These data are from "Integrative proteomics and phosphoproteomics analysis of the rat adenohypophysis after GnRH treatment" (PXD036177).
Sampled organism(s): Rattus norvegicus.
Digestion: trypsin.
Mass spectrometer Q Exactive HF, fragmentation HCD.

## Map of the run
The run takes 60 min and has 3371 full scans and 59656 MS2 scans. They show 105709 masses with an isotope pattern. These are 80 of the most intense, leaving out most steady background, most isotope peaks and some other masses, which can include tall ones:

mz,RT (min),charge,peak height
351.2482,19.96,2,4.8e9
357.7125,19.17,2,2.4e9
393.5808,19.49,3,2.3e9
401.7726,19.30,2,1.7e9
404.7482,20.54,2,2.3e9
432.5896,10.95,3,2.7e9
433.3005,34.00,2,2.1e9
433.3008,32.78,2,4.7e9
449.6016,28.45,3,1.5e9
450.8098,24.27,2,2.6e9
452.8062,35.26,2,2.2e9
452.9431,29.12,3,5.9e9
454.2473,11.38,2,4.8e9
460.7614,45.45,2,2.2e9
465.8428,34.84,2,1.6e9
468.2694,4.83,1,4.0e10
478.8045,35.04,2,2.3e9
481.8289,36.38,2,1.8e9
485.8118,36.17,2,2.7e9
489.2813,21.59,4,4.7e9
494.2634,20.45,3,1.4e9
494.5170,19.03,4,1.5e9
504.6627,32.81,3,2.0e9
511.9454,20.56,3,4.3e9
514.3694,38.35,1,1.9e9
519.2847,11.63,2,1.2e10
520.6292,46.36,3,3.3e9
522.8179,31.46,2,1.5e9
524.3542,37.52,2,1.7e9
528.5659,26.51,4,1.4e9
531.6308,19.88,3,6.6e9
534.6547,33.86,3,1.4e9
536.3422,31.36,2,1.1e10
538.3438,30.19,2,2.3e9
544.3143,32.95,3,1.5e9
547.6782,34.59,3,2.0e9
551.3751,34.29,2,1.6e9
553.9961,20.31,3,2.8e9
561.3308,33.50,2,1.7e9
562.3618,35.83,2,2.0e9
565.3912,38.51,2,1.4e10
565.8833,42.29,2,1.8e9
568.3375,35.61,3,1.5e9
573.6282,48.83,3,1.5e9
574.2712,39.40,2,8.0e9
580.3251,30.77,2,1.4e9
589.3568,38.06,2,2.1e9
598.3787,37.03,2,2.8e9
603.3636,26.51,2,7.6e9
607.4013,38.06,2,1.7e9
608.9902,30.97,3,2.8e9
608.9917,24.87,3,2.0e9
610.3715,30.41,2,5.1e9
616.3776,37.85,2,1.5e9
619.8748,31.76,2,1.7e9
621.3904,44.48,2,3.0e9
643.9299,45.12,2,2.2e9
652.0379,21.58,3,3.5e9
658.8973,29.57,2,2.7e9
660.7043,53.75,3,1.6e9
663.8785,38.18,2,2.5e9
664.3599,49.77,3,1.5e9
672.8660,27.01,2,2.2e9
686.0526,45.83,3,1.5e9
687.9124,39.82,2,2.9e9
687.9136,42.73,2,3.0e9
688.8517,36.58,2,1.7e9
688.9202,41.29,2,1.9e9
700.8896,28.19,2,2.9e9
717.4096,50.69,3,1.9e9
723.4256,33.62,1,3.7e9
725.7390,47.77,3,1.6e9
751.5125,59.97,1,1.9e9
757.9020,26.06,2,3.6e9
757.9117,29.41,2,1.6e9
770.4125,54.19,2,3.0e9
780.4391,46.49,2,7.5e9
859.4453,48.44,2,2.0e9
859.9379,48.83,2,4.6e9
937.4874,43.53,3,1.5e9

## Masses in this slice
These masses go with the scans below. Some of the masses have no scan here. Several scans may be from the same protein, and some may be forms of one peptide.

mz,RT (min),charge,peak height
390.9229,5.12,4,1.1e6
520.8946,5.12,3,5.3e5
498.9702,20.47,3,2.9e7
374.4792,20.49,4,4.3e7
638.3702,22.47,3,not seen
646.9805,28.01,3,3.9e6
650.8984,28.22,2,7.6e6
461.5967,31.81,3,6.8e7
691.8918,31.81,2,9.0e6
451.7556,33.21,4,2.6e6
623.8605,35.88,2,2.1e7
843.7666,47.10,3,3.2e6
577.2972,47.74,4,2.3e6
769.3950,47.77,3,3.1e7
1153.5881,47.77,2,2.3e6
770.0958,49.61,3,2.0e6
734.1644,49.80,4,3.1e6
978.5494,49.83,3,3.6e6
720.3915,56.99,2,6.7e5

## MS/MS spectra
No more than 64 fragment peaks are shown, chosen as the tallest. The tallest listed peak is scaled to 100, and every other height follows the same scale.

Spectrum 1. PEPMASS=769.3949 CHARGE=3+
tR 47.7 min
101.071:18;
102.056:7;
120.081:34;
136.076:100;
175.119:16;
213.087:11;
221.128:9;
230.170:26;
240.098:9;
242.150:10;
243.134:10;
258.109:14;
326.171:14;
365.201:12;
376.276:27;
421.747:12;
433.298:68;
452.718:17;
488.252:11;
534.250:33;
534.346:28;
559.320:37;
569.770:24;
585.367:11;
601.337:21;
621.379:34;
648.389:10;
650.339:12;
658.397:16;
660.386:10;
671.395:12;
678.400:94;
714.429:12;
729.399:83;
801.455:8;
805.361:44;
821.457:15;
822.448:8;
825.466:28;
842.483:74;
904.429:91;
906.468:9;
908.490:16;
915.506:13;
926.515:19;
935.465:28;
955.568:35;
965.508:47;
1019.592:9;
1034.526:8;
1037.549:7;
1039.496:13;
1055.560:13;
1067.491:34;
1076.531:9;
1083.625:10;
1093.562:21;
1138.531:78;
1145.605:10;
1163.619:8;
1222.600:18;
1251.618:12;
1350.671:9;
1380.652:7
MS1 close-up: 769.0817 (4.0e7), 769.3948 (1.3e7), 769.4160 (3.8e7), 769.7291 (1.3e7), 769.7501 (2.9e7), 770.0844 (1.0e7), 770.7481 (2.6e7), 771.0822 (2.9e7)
Ion assignments: 376.276: y1 +K(tmt), 433.298: y2 +G, 534.346: y3 +T, 621.379: y4 +S, 678.400: y5 +G, 825.466: y6 +F, 926.515: y7 +T, 1055.560: y8 +E, 805.361: b5, 904.429: b6 +V, 1067.491: b7 +Y, 1138.531: b8 +A, 1251.618: b9 +I, 1380.652: b10 +E, 660.386: y5-H2O, 1037.549: y8-H2O, 1039.496: a7, 243.134: int. IE, 102.056: imm E, 120.081: imm F, 136.076: imm Y, 230.170: cleaved tag
Candidate sequences:
- (tmt)-MEEGEVYAIETFGSTGK(tmt) - 0.99
Probably co-isolated: (tmt)-EELQLLQEQGSYVGEVVR/3 at m/z 769.08, with 175.119: y1, 488.252: b2, 559.320: y5, 601.337: b3, 729.399: b4, 821.457: y7, 842.483: b5, 908.490: y8, 955.568: b6, 965.508: y9, 1083.625: b7, 1093.562: y10, 1222.600: y11, 1350.671: y12

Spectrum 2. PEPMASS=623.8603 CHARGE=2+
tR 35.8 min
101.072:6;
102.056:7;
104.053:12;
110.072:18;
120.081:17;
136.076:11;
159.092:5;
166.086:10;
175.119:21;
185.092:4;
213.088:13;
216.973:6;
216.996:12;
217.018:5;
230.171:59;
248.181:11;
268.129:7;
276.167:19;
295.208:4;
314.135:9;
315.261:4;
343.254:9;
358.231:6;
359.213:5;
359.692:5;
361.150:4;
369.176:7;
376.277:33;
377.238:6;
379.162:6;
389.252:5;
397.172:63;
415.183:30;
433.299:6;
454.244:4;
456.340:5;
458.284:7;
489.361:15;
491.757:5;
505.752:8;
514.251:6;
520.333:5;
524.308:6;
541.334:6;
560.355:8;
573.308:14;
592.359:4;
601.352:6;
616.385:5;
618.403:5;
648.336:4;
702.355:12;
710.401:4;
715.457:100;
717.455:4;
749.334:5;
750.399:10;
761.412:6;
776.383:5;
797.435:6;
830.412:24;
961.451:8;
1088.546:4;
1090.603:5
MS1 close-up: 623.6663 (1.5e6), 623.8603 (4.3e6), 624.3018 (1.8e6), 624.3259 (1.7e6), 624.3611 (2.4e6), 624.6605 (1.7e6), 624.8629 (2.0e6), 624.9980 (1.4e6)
Ion assignments: 376.277: y1 +K(tmt), 489.361: y2 +L, 618.403: y3 +E, 715.457: y4 +P, 358.231: y4(2+), 213.088: b2-H2O, 314.135: b3-H2O, 415.183: b4-H2O, 514.251: b5-H2O, 102.056: a1, 230.171: cleaved tag
Candidate sequences:
- (ac)-STTTVPELK(tmt) - 0.90

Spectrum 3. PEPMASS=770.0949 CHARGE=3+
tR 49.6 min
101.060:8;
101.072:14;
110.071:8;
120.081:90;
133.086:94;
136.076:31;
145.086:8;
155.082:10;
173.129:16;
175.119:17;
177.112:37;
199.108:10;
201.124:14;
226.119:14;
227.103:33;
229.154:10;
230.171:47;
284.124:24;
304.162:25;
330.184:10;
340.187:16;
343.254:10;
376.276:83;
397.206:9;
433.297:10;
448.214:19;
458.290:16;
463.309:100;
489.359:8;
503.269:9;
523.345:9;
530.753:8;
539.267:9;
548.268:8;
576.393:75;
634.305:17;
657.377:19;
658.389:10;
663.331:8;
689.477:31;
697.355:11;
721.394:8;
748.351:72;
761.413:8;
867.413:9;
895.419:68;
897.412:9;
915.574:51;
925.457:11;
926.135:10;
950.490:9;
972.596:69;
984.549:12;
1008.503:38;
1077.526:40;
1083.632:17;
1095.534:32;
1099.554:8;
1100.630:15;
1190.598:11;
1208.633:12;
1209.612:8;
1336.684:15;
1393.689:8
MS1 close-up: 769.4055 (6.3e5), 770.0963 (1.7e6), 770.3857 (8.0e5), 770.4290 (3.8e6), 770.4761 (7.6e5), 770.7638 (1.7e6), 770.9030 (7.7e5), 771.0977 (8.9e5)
Ion assignments: 376.276: y1 +K(tmt), 463.309: y2 +S, 576.393: y3 +L, 689.477: y4 +L, 915.574: y6 +PE, 458.290: y6(2+), 972.596: y7 +G, 503.269: b3 +(tmt)-ESG, 634.305: b4 +M, 748.351: b5 +N, 895.419: b6 +F, 1008.503: b7 +I, 1095.534: b8 +S, 1336.684: b10 +IQ, 1393.689: b11 +G, 1083.632: y8-NH3, 1077.526: b8-H2O, 1190.598: b9-H2O, 155.082: int. GP, 173.129: int. IS-CO, 199.108: int. PE-CO, 201.124: int. IS, 227.103: int. PE, 284.124: int. GPE, 340.187: int. PEL, 397.206: int. GPEL, 101.072: imm Q, 120.081: imm F, 230.171: cleaved tag
Candidate sequences:
- (tmt)-ESGMNFISIQGPELLSK(tmt) - 0.99

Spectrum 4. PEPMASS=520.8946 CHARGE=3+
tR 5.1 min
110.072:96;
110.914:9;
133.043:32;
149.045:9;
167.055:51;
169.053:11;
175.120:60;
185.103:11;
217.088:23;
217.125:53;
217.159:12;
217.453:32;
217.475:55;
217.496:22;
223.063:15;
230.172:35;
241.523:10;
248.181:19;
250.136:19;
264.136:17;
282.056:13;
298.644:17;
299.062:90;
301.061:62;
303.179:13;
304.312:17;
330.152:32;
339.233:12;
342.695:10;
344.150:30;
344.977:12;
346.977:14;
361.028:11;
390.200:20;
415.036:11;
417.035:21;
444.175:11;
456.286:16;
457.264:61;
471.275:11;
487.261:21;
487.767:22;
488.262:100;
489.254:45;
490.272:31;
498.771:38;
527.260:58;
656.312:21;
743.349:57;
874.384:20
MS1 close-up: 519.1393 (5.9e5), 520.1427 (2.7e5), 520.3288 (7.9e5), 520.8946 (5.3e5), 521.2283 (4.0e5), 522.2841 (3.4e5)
Ion assignments: 175.120: y1 +R, 303.179: y2 +Q, 656.312: y5 +ESH, 743.349: y6 +S, 874.384: y7 +M, 390.200: b1 +(tmt)-C(cam), 527.260: b2 +H, 264.136: b2(2+), 344.150: b3(2+) +C(cam), 444.175: b5-H2O(2+), 110.072: imm H, 133.043: imm C(cam), 230.172: cleaved tag
Candidate sequences:
- (tmt)-C(cam)HC(cam)MSESHQR - 0.99

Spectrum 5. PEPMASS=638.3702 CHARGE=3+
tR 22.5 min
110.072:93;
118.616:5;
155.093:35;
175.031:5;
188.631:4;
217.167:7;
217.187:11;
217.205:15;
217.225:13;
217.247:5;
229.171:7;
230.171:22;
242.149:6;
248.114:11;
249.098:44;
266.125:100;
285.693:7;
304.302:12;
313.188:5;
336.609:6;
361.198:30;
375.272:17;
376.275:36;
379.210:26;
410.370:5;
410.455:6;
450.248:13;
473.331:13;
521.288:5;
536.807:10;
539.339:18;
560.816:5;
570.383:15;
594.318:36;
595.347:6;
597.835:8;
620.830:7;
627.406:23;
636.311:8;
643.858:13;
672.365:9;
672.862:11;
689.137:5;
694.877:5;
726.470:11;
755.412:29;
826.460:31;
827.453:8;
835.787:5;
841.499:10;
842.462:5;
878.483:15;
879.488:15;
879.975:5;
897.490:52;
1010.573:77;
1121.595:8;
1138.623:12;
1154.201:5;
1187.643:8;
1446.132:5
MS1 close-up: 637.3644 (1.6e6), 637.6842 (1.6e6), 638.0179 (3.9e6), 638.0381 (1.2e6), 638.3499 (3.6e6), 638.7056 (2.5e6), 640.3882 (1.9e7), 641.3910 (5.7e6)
Ion assignments: 376.275: y1 +K(tmt), 473.331: y2 +P, 570.383: y3 +P, 285.693: y3(2+), 627.406: y4 +G, 726.470: y5 +V, 841.499: y6 +D, 536.807: b6(2+), 1187.643: b7 +D, 594.318: b7(2+), 643.858: b8(2+) +V, 672.365: b9(2+) +G, 230.171: cleaved tag, 672.862: b9(2+)+i
Candidate sequences:
- (tmt)-K(tmt)GPSEDDVGPPK(tmt) - 0.99

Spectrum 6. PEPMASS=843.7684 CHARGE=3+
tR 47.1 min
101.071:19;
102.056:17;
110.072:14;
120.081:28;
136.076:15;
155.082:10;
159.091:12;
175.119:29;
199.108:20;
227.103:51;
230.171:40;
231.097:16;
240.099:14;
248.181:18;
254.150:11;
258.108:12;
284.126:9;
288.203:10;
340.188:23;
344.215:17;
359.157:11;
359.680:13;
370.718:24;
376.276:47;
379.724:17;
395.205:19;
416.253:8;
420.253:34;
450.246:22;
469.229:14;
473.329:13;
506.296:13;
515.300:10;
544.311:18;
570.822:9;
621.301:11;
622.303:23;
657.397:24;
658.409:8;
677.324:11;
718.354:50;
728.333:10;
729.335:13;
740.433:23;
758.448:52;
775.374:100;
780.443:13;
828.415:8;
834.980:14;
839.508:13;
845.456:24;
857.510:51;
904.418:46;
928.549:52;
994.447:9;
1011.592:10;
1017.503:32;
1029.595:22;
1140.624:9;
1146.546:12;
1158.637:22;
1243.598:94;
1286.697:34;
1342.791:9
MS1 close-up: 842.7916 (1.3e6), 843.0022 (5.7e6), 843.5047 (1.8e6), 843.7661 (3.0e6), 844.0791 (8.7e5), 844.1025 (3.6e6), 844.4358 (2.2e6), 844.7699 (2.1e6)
Ion assignments: 175.119: y1 +R, 395.205: y3 +GY, 621.301: y5 +PE, 718.354: y6 +P, 359.680: y6(2+), 775.374: y7 +G, 904.418: y8 +E, 1017.503: y9 +L, 1146.546: y10 +E, 1243.598: y11 +P, 622.303: y11(2+), 416.253: b1 +(tmt)-W, 544.311: b2 +Q, 657.397: b3 +L, 758.448: b4 +T, 857.510: b5 +V, 928.549: b6 +A, 1029.595: b7 +T, 1158.637: b8 +E, 1286.697: b9 +Q, 677.324: y12-H2O(2+), 740.433: b4-H2O, 839.508: b5-H2O, 1011.592: b7-H2O, 1140.624: b8-H2O, 155.082: int. GP, 199.108: int. PE-CO, 227.103: int. PE, 231.097: int. TE, 240.099: int. EQ-H2O, 258.108: int. EQ, 284.126: int. EGP, 340.188: int. PEL, 359.157: int. TEQ, 469.229: int. PELE, 101.071: imm Q, 102.056: imm E, 136.076: imm Y, 159.091: imm W, 230.171: cleaved tag
Candidate sequences:
- (tmt)-WQLTVATEQPELEGPPEGYR - 0.99

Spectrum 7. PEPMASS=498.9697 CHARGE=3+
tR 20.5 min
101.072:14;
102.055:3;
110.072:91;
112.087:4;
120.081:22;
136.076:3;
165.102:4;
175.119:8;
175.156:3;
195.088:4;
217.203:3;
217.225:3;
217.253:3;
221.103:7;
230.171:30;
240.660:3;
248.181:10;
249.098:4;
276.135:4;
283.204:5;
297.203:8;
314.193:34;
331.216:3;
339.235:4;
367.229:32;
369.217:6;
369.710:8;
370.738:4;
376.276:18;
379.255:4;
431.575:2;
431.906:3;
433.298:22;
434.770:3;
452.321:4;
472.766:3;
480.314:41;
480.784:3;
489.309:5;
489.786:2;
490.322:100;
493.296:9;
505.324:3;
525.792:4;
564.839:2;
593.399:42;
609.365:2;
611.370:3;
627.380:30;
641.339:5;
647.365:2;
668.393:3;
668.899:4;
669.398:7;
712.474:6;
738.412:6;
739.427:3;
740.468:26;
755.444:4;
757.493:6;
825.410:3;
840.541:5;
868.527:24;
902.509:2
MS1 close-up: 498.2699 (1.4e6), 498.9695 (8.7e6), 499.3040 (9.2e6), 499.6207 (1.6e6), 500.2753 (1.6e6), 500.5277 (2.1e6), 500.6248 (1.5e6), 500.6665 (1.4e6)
Ion assignments: 376.276: y1 +K(tmt), 433.298: y2 +G, 490.322: y3 +G, 627.380: y4 +H, 314.193: y4(2+), 755.444: y5 +Q, 902.509: y6 +F, 564.839: y8(2+) +IL, 367.229: b1 +(tmt)-H, 480.314: b2 +I, 240.660: b2(2+), 593.399: b3 +L, 297.203: b3(2+), 740.468: b4 +F, 370.738: b4(2+), 868.527: b5 +Q, 434.770: b5(2+), 609.365: y4-H2O, 738.412: y5-NH3, 369.710: y5-NH3(2+), 339.235: a1, 452.321: a2, 712.474: a4, 493.296: prec-NH3(3+), 195.088: int. HG, 276.135: int. FQ, 101.072: imm Q, 110.072: imm H, 120.081: imm F, 230.171: cleaved tag
Candidate sequences:
- (tmt)-HILFQHGGK(tmt) - 0.99

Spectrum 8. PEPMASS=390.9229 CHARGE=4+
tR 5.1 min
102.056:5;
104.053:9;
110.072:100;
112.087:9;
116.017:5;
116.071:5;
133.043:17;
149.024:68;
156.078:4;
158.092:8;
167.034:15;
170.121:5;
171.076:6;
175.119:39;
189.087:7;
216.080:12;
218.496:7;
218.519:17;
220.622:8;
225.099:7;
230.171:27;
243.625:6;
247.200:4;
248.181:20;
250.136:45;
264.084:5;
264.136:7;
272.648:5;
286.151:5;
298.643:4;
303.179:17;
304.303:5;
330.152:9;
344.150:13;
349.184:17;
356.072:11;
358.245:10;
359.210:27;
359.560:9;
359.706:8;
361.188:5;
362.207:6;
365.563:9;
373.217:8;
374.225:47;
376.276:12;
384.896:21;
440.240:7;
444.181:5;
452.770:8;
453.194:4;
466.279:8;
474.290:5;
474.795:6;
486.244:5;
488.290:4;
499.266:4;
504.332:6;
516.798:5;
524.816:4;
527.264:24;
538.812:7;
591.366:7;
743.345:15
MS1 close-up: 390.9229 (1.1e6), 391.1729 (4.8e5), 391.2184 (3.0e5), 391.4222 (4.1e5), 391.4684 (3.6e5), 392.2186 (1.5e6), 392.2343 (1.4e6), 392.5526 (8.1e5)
The same neutral mass as scan 4, at another charge and at about the same time. The peaks in common include scan 4's b2, b2(2+), b3(2+), y1, y2 and y6.
Ion assignments: 175.119: y1 +R, 303.179: y2 +Q, 440.240: y3 +H, 220.622: y3(2+), 743.345: y6 +SES, 527.264: b2 +(tmt)-C(cam)H, 264.136: b2(2+), 344.150: b3(2+) +C(cam), 453.194: b5(2+) +MS, 158.092: y1-NH3, 286.151: y2-NH3, 444.181: b5-H2O(2+), 362.207: a1, 499.266: a2, 102.056: imm E, 104.053: imm M, 110.072: imm H, 112.087: imm R-NH3, 133.043: imm C(cam), 230.171: cleaved tag
Candidate sequences:
- (tmt)-C(cam)HC(cam)MSESHQR - 0.99

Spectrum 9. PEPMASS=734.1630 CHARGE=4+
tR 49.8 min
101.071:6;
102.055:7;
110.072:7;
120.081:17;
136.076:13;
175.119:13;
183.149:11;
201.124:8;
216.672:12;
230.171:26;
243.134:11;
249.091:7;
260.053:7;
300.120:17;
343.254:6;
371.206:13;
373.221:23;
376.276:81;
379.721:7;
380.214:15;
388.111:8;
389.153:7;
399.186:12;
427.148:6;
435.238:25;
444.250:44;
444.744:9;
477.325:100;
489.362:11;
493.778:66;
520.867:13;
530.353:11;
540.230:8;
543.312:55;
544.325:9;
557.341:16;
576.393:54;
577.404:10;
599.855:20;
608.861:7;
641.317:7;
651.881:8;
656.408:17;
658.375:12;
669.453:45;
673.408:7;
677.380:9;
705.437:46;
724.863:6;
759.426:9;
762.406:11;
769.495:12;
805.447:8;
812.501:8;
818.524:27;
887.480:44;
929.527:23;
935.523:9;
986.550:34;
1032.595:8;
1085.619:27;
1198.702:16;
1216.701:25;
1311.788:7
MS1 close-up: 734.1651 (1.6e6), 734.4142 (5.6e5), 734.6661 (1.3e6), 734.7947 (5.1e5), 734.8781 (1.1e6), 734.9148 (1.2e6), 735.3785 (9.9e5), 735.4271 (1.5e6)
Ion assignments: 376.276: y1 +K(tmt), 477.325: y2 +T, 576.393: y3 +V, 705.437: y4 +E, 818.524: y5 +L, 1216.701: y9, 608.861: y9(2+), 343.254: b1 +(tmt)-L, 544.325: b3 +NS, 658.375: b4 +N, 759.426: b5 +T, 887.480: b6 +Q, 986.550: b7 +V, 1085.619: b8 +V, 1198.702: b9 +L, 1311.788: b10 +L, 599.855: y9-H2O(2+), 201.124: int. LS, 243.134: int. LE, 249.091: int. TM(ox), 300.120: int. PSD, 399.186: int. PSDV, 641.317: int. PSDVLE, 101.071: imm Q, 102.055: imm E, 230.171: cleaved tag
Candidate sequences:
- (tmt)-LNSNTQVVLLSATM(ox)PSDVLEVTK(tmt) - 0.99

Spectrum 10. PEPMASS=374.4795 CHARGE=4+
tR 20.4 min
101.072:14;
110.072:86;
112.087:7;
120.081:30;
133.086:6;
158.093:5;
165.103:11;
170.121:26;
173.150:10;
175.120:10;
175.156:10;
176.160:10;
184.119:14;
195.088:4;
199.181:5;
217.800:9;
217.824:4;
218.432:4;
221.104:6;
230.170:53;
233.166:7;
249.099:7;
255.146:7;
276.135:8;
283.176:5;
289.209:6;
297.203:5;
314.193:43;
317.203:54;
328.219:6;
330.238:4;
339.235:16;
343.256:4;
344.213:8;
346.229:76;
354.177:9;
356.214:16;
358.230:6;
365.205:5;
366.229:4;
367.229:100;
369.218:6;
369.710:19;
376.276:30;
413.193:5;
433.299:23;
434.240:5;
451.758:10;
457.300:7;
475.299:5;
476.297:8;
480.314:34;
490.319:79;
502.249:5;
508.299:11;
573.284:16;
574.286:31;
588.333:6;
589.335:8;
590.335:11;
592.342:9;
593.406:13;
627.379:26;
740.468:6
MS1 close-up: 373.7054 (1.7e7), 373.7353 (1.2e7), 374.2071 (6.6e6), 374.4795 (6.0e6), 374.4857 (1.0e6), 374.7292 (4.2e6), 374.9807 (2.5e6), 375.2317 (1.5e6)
Same neutral mass as scan 7, at another charge and at about the same time. Recurring here: scan 7's b2, b3(2+), b4, y1, y2, y3, y4 and y4(2+).
Ion assignments: 376.276: y1 +K(tmt), 433.299: y2 +G, 490.319: y3 +G, 627.379: y4 +H, 314.193: y4(2+), 451.758: y6(2+) +FQ, 508.299: y7(2+) +L, 367.229: b1 +(tmt)-H, 184.119: b1(2+), 480.314: b2 +I, 297.203: b3(2+) +L, 740.468: b4 +F, 369.710: y5-NH3(2+), 339.235: a1, 195.088: int. HG, 276.135: int. FQ, 413.193: int. FQH, 101.072: imm Q, 110.072: imm H, 120.081: imm F, 230.170: cleaved tag
Candidate sequences:
- (tmt)-HILFQHGGK(tmt) - 0.99

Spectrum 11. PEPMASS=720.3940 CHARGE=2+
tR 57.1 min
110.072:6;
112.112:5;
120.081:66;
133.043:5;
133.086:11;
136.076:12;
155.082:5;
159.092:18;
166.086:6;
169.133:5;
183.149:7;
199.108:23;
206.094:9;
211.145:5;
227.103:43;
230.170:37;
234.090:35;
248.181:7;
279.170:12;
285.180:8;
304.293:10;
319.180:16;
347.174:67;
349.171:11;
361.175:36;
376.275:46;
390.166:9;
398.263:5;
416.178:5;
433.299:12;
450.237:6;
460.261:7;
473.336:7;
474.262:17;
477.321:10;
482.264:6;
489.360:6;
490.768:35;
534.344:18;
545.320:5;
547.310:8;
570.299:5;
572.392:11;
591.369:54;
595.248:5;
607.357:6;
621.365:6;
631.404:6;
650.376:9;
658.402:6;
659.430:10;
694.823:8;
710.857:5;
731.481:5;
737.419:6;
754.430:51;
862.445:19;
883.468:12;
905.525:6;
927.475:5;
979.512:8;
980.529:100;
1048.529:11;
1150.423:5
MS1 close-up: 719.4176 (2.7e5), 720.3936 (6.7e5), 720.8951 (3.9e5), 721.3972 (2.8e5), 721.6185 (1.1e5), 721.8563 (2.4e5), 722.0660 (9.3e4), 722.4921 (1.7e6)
Ion assignments: none made
Candidate sequences: not identified

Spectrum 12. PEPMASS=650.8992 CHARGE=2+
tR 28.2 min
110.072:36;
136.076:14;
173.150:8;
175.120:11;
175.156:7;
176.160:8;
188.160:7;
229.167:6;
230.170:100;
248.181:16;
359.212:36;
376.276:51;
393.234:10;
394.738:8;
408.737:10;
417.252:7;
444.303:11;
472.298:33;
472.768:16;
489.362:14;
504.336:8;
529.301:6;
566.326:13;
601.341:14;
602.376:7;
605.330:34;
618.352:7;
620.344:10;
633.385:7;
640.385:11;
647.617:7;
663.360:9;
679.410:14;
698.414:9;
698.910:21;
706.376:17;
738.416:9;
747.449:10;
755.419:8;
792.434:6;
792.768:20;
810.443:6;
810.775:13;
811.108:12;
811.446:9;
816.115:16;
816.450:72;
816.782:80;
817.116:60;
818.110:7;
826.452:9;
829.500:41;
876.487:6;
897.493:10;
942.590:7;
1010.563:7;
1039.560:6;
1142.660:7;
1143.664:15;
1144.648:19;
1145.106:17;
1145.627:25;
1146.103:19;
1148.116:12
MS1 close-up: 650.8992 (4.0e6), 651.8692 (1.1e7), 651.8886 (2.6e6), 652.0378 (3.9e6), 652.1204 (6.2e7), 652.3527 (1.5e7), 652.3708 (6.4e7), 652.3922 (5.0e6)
Ion assignments: 376.276: y1 +K(tmt), 504.336: y2 +Q, 633.385: y3 +E, 829.500: y5 +PV, 942.590: y6 +I, 359.212: b1 +(tmt)-E, 472.298: b2 +I, 444.303: a2, 230.170: cleaved tag
Candidate sequences:
- (tmt)-EIPVEQK(tmt) - 0.95

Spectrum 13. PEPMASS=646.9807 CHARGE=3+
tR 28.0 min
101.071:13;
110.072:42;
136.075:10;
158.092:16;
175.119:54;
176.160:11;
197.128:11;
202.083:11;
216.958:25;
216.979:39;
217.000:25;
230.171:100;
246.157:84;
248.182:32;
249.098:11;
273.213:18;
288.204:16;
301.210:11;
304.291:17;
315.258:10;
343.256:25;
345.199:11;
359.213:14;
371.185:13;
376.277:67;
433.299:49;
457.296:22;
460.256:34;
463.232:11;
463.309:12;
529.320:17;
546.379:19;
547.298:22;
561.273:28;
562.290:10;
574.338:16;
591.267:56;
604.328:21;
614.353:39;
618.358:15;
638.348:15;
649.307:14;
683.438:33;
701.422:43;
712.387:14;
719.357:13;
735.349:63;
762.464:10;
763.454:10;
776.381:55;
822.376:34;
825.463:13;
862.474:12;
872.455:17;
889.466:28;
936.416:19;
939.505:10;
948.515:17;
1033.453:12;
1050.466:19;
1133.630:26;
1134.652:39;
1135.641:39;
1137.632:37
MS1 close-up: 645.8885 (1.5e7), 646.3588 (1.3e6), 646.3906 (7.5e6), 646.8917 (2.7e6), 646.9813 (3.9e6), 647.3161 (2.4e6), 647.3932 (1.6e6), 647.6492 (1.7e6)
Ion assignments: 175.119: y1 +R, 246.157: y2 +A, 460.256: y4 +VD, 735.349: y7 +SGM, 822.376: y8 +S, 936.416: y9 +N, 1050.466: y10 +N, 343.256: b1 +(tmt)-I, 457.296: b2 +N, 604.328: b3 +M(ox), 719.357: b4 +N(deam), 776.381: b5 +G, 889.466: b6 +I, 158.092: y1-NH3, 1033.453: y10-NH3, 712.387: b5-CH4SO, 825.463: b6-CH4SO, 872.455: b6-NH3, 939.505: b7-CH4SO, 315.258: a1, 230.171: cleaved tag
Candidate sequences:
- (tmt)-INM(ox)N(deam)GINNSSGMVDAR - 0.99

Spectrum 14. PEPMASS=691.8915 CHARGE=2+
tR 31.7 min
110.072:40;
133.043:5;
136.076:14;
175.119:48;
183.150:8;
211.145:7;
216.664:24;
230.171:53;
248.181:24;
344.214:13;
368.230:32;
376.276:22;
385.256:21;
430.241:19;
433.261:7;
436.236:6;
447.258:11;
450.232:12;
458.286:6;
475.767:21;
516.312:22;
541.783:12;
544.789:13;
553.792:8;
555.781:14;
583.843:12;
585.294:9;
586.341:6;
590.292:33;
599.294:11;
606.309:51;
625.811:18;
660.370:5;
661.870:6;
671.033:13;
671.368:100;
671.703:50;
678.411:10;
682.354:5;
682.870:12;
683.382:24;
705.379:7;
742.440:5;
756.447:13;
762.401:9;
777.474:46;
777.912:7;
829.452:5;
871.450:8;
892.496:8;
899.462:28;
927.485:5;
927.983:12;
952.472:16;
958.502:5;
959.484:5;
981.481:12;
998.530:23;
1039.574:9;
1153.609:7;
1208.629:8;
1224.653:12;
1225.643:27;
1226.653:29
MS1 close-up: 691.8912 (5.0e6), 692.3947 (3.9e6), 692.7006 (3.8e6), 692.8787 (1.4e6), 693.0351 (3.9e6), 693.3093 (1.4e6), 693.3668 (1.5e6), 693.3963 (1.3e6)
Ion assignments: 175.119: y1 +R, 385.256: y3 +PI, 678.411: y6 +GHV, 777.474: y7 +V, 892.496: y8 +D, 1039.574: y9 +F, 344.214: b1 +(tmt)-N, 606.309: b3 +FD, 705.379: b4 +V, 762.401: b5 +G, 899.462: b6 +H, 450.232: b6(2+), 998.530: b7 +V, 368.230: y3-NH3, 683.382: prec-NH3(2+), 110.072: imm H, 230.171: cleaved tag
Candidate sequences:
- (tmt)-NFDVGHVPIR - 0.99

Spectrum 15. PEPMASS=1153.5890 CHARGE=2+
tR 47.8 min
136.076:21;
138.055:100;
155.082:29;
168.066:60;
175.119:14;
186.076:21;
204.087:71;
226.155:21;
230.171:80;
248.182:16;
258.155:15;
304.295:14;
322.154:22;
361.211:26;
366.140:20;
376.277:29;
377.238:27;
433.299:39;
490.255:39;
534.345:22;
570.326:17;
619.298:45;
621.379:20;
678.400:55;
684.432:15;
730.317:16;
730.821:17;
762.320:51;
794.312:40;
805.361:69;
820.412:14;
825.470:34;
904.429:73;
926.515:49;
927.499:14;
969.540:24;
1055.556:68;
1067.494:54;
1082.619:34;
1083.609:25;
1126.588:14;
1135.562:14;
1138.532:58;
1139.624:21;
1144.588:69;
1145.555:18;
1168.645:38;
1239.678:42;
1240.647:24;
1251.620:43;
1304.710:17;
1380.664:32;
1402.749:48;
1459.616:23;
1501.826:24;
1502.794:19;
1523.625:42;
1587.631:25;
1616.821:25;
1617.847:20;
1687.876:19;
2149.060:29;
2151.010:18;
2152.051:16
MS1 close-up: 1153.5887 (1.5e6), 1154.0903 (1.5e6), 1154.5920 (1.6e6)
The same neutral mass as scan 1, in a different charge state and at about the same time. Recurring here: that scan's y1, y2, y3, y4, y5, y6, y7 and y8.
Ion assignments: 376.277: y1 +K(tmt), 433.299: y2 +G, 534.345: y3 +T, 621.379: y4 +S, 678.400: y5 +G, 825.470: y6 +F, 926.515: y7 +T, 1055.556: y8 +E, 1168.645: y9 +I, 1239.678: y10 +A, 1402.749: y11 +Y, 1501.826: y12 +V, 1687.876: y14 +GE, 361.211: b1 +(tmt)-M, 490.255: b2 +E, 619.298: b3 +E, 805.361: b5 +GE, 904.429: b6 +V, 1067.494: b7 +Y, 1138.532: b8 +A, 1251.620: b9 +I, 1380.664: b10 +E, 1144.588: prec-H2O(2+), 136.076: imm Y, 230.171: cleaved tag
Candidate sequences:
- (tmt)-MEEGEVYAIETFGSTGK(tmt) - 0.99

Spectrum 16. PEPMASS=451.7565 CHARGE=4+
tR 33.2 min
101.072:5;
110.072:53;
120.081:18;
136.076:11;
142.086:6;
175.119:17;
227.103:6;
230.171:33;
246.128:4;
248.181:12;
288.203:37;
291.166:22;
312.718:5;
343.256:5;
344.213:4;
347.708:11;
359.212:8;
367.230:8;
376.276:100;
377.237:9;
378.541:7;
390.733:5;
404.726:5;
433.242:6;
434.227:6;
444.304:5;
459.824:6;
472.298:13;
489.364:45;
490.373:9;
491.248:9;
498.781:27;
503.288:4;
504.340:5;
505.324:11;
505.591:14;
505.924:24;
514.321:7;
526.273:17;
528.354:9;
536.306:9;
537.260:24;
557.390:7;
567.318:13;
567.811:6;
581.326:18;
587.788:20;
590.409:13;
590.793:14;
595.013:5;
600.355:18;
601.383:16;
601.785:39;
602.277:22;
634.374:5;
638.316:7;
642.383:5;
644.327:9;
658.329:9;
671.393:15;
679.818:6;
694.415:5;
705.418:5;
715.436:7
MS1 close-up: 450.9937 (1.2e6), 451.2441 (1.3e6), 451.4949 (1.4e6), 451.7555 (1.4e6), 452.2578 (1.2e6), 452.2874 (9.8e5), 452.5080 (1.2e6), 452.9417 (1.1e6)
Ion assignments: none made
Candidate sequences: not identified

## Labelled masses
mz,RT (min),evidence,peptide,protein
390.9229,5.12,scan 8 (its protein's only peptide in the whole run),(tmt)-C(cam)HC(cam)MSESHQR,Kin (rests on one peptide)
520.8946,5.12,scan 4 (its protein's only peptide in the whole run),(tmt)-C(cam)HC(cam)MSESHQR,Kin (rests on one peptide)
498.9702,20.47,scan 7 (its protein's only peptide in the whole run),(tmt)-HILFQHGGK(tmt),Fbxo6 (rests on one peptide)
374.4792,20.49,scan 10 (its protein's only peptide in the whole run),(tmt)-HILFQHGGK(tmt),Fbxo6 (rests on one peptide)
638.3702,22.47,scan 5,(tmt)-K(tmt)GPSEDDVGPPK(tmt),Ddx21
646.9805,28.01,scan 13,(tmt)-INM(ox)N(deam)GINNSSGMVDAR,Ube2v2
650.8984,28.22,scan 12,(tmt)-EIPVEQK(tmt),Ddx21
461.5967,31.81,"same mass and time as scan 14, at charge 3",(tmt)-NFDVGHVPIR,Metap2
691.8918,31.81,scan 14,(tmt)-NFDVGHVPIR,Metap2
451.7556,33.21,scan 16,no label,-
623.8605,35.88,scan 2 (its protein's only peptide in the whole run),(ac)-STTTVPELK(tmt),Nudt16l1 (rests on one peptide)
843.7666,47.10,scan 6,(tmt)-WQLTVATEQPELEGPPEGYR,Ddx21
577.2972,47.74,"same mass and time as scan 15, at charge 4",(tmt)-MEEGEVYAIETFGSTGK(tmt),Metap2
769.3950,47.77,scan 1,(tmt)-MEEGEVYAIETFGSTGK(tmt),Metap2
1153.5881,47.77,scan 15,(tmt)-MEEGEVYAIETFGSTGK(tmt),Metap2
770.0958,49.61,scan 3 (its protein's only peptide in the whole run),(tmt)-ESGMNFISIQGPELLSK(tmt),Pex1 (rests on one peptide)
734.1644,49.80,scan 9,(tmt)-LNSNTQVVLLSATM(ox)PSDVLEVTK(tmt),Eif4a1
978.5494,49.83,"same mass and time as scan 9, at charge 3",(tmt)-LNSNTQVVLLSATM(ox)PSDVLEVTK(tmt),Eif4a1
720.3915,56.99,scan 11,no label,-

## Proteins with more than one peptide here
- Scans 1, 14 and 15: 2 peptides of Methionine aminopeptidase 2 (Metap2, P38062). These scans cover residues 355-371 and 386-395 of its 478 residues.
- Scans 5, 6 and 12: 3 peptides of Nucleolar RNA helicase 2 (Ddx21, Q3B8Q1). These scans cover residues 61-72, 174-180 and 699-718 of its 782 residues.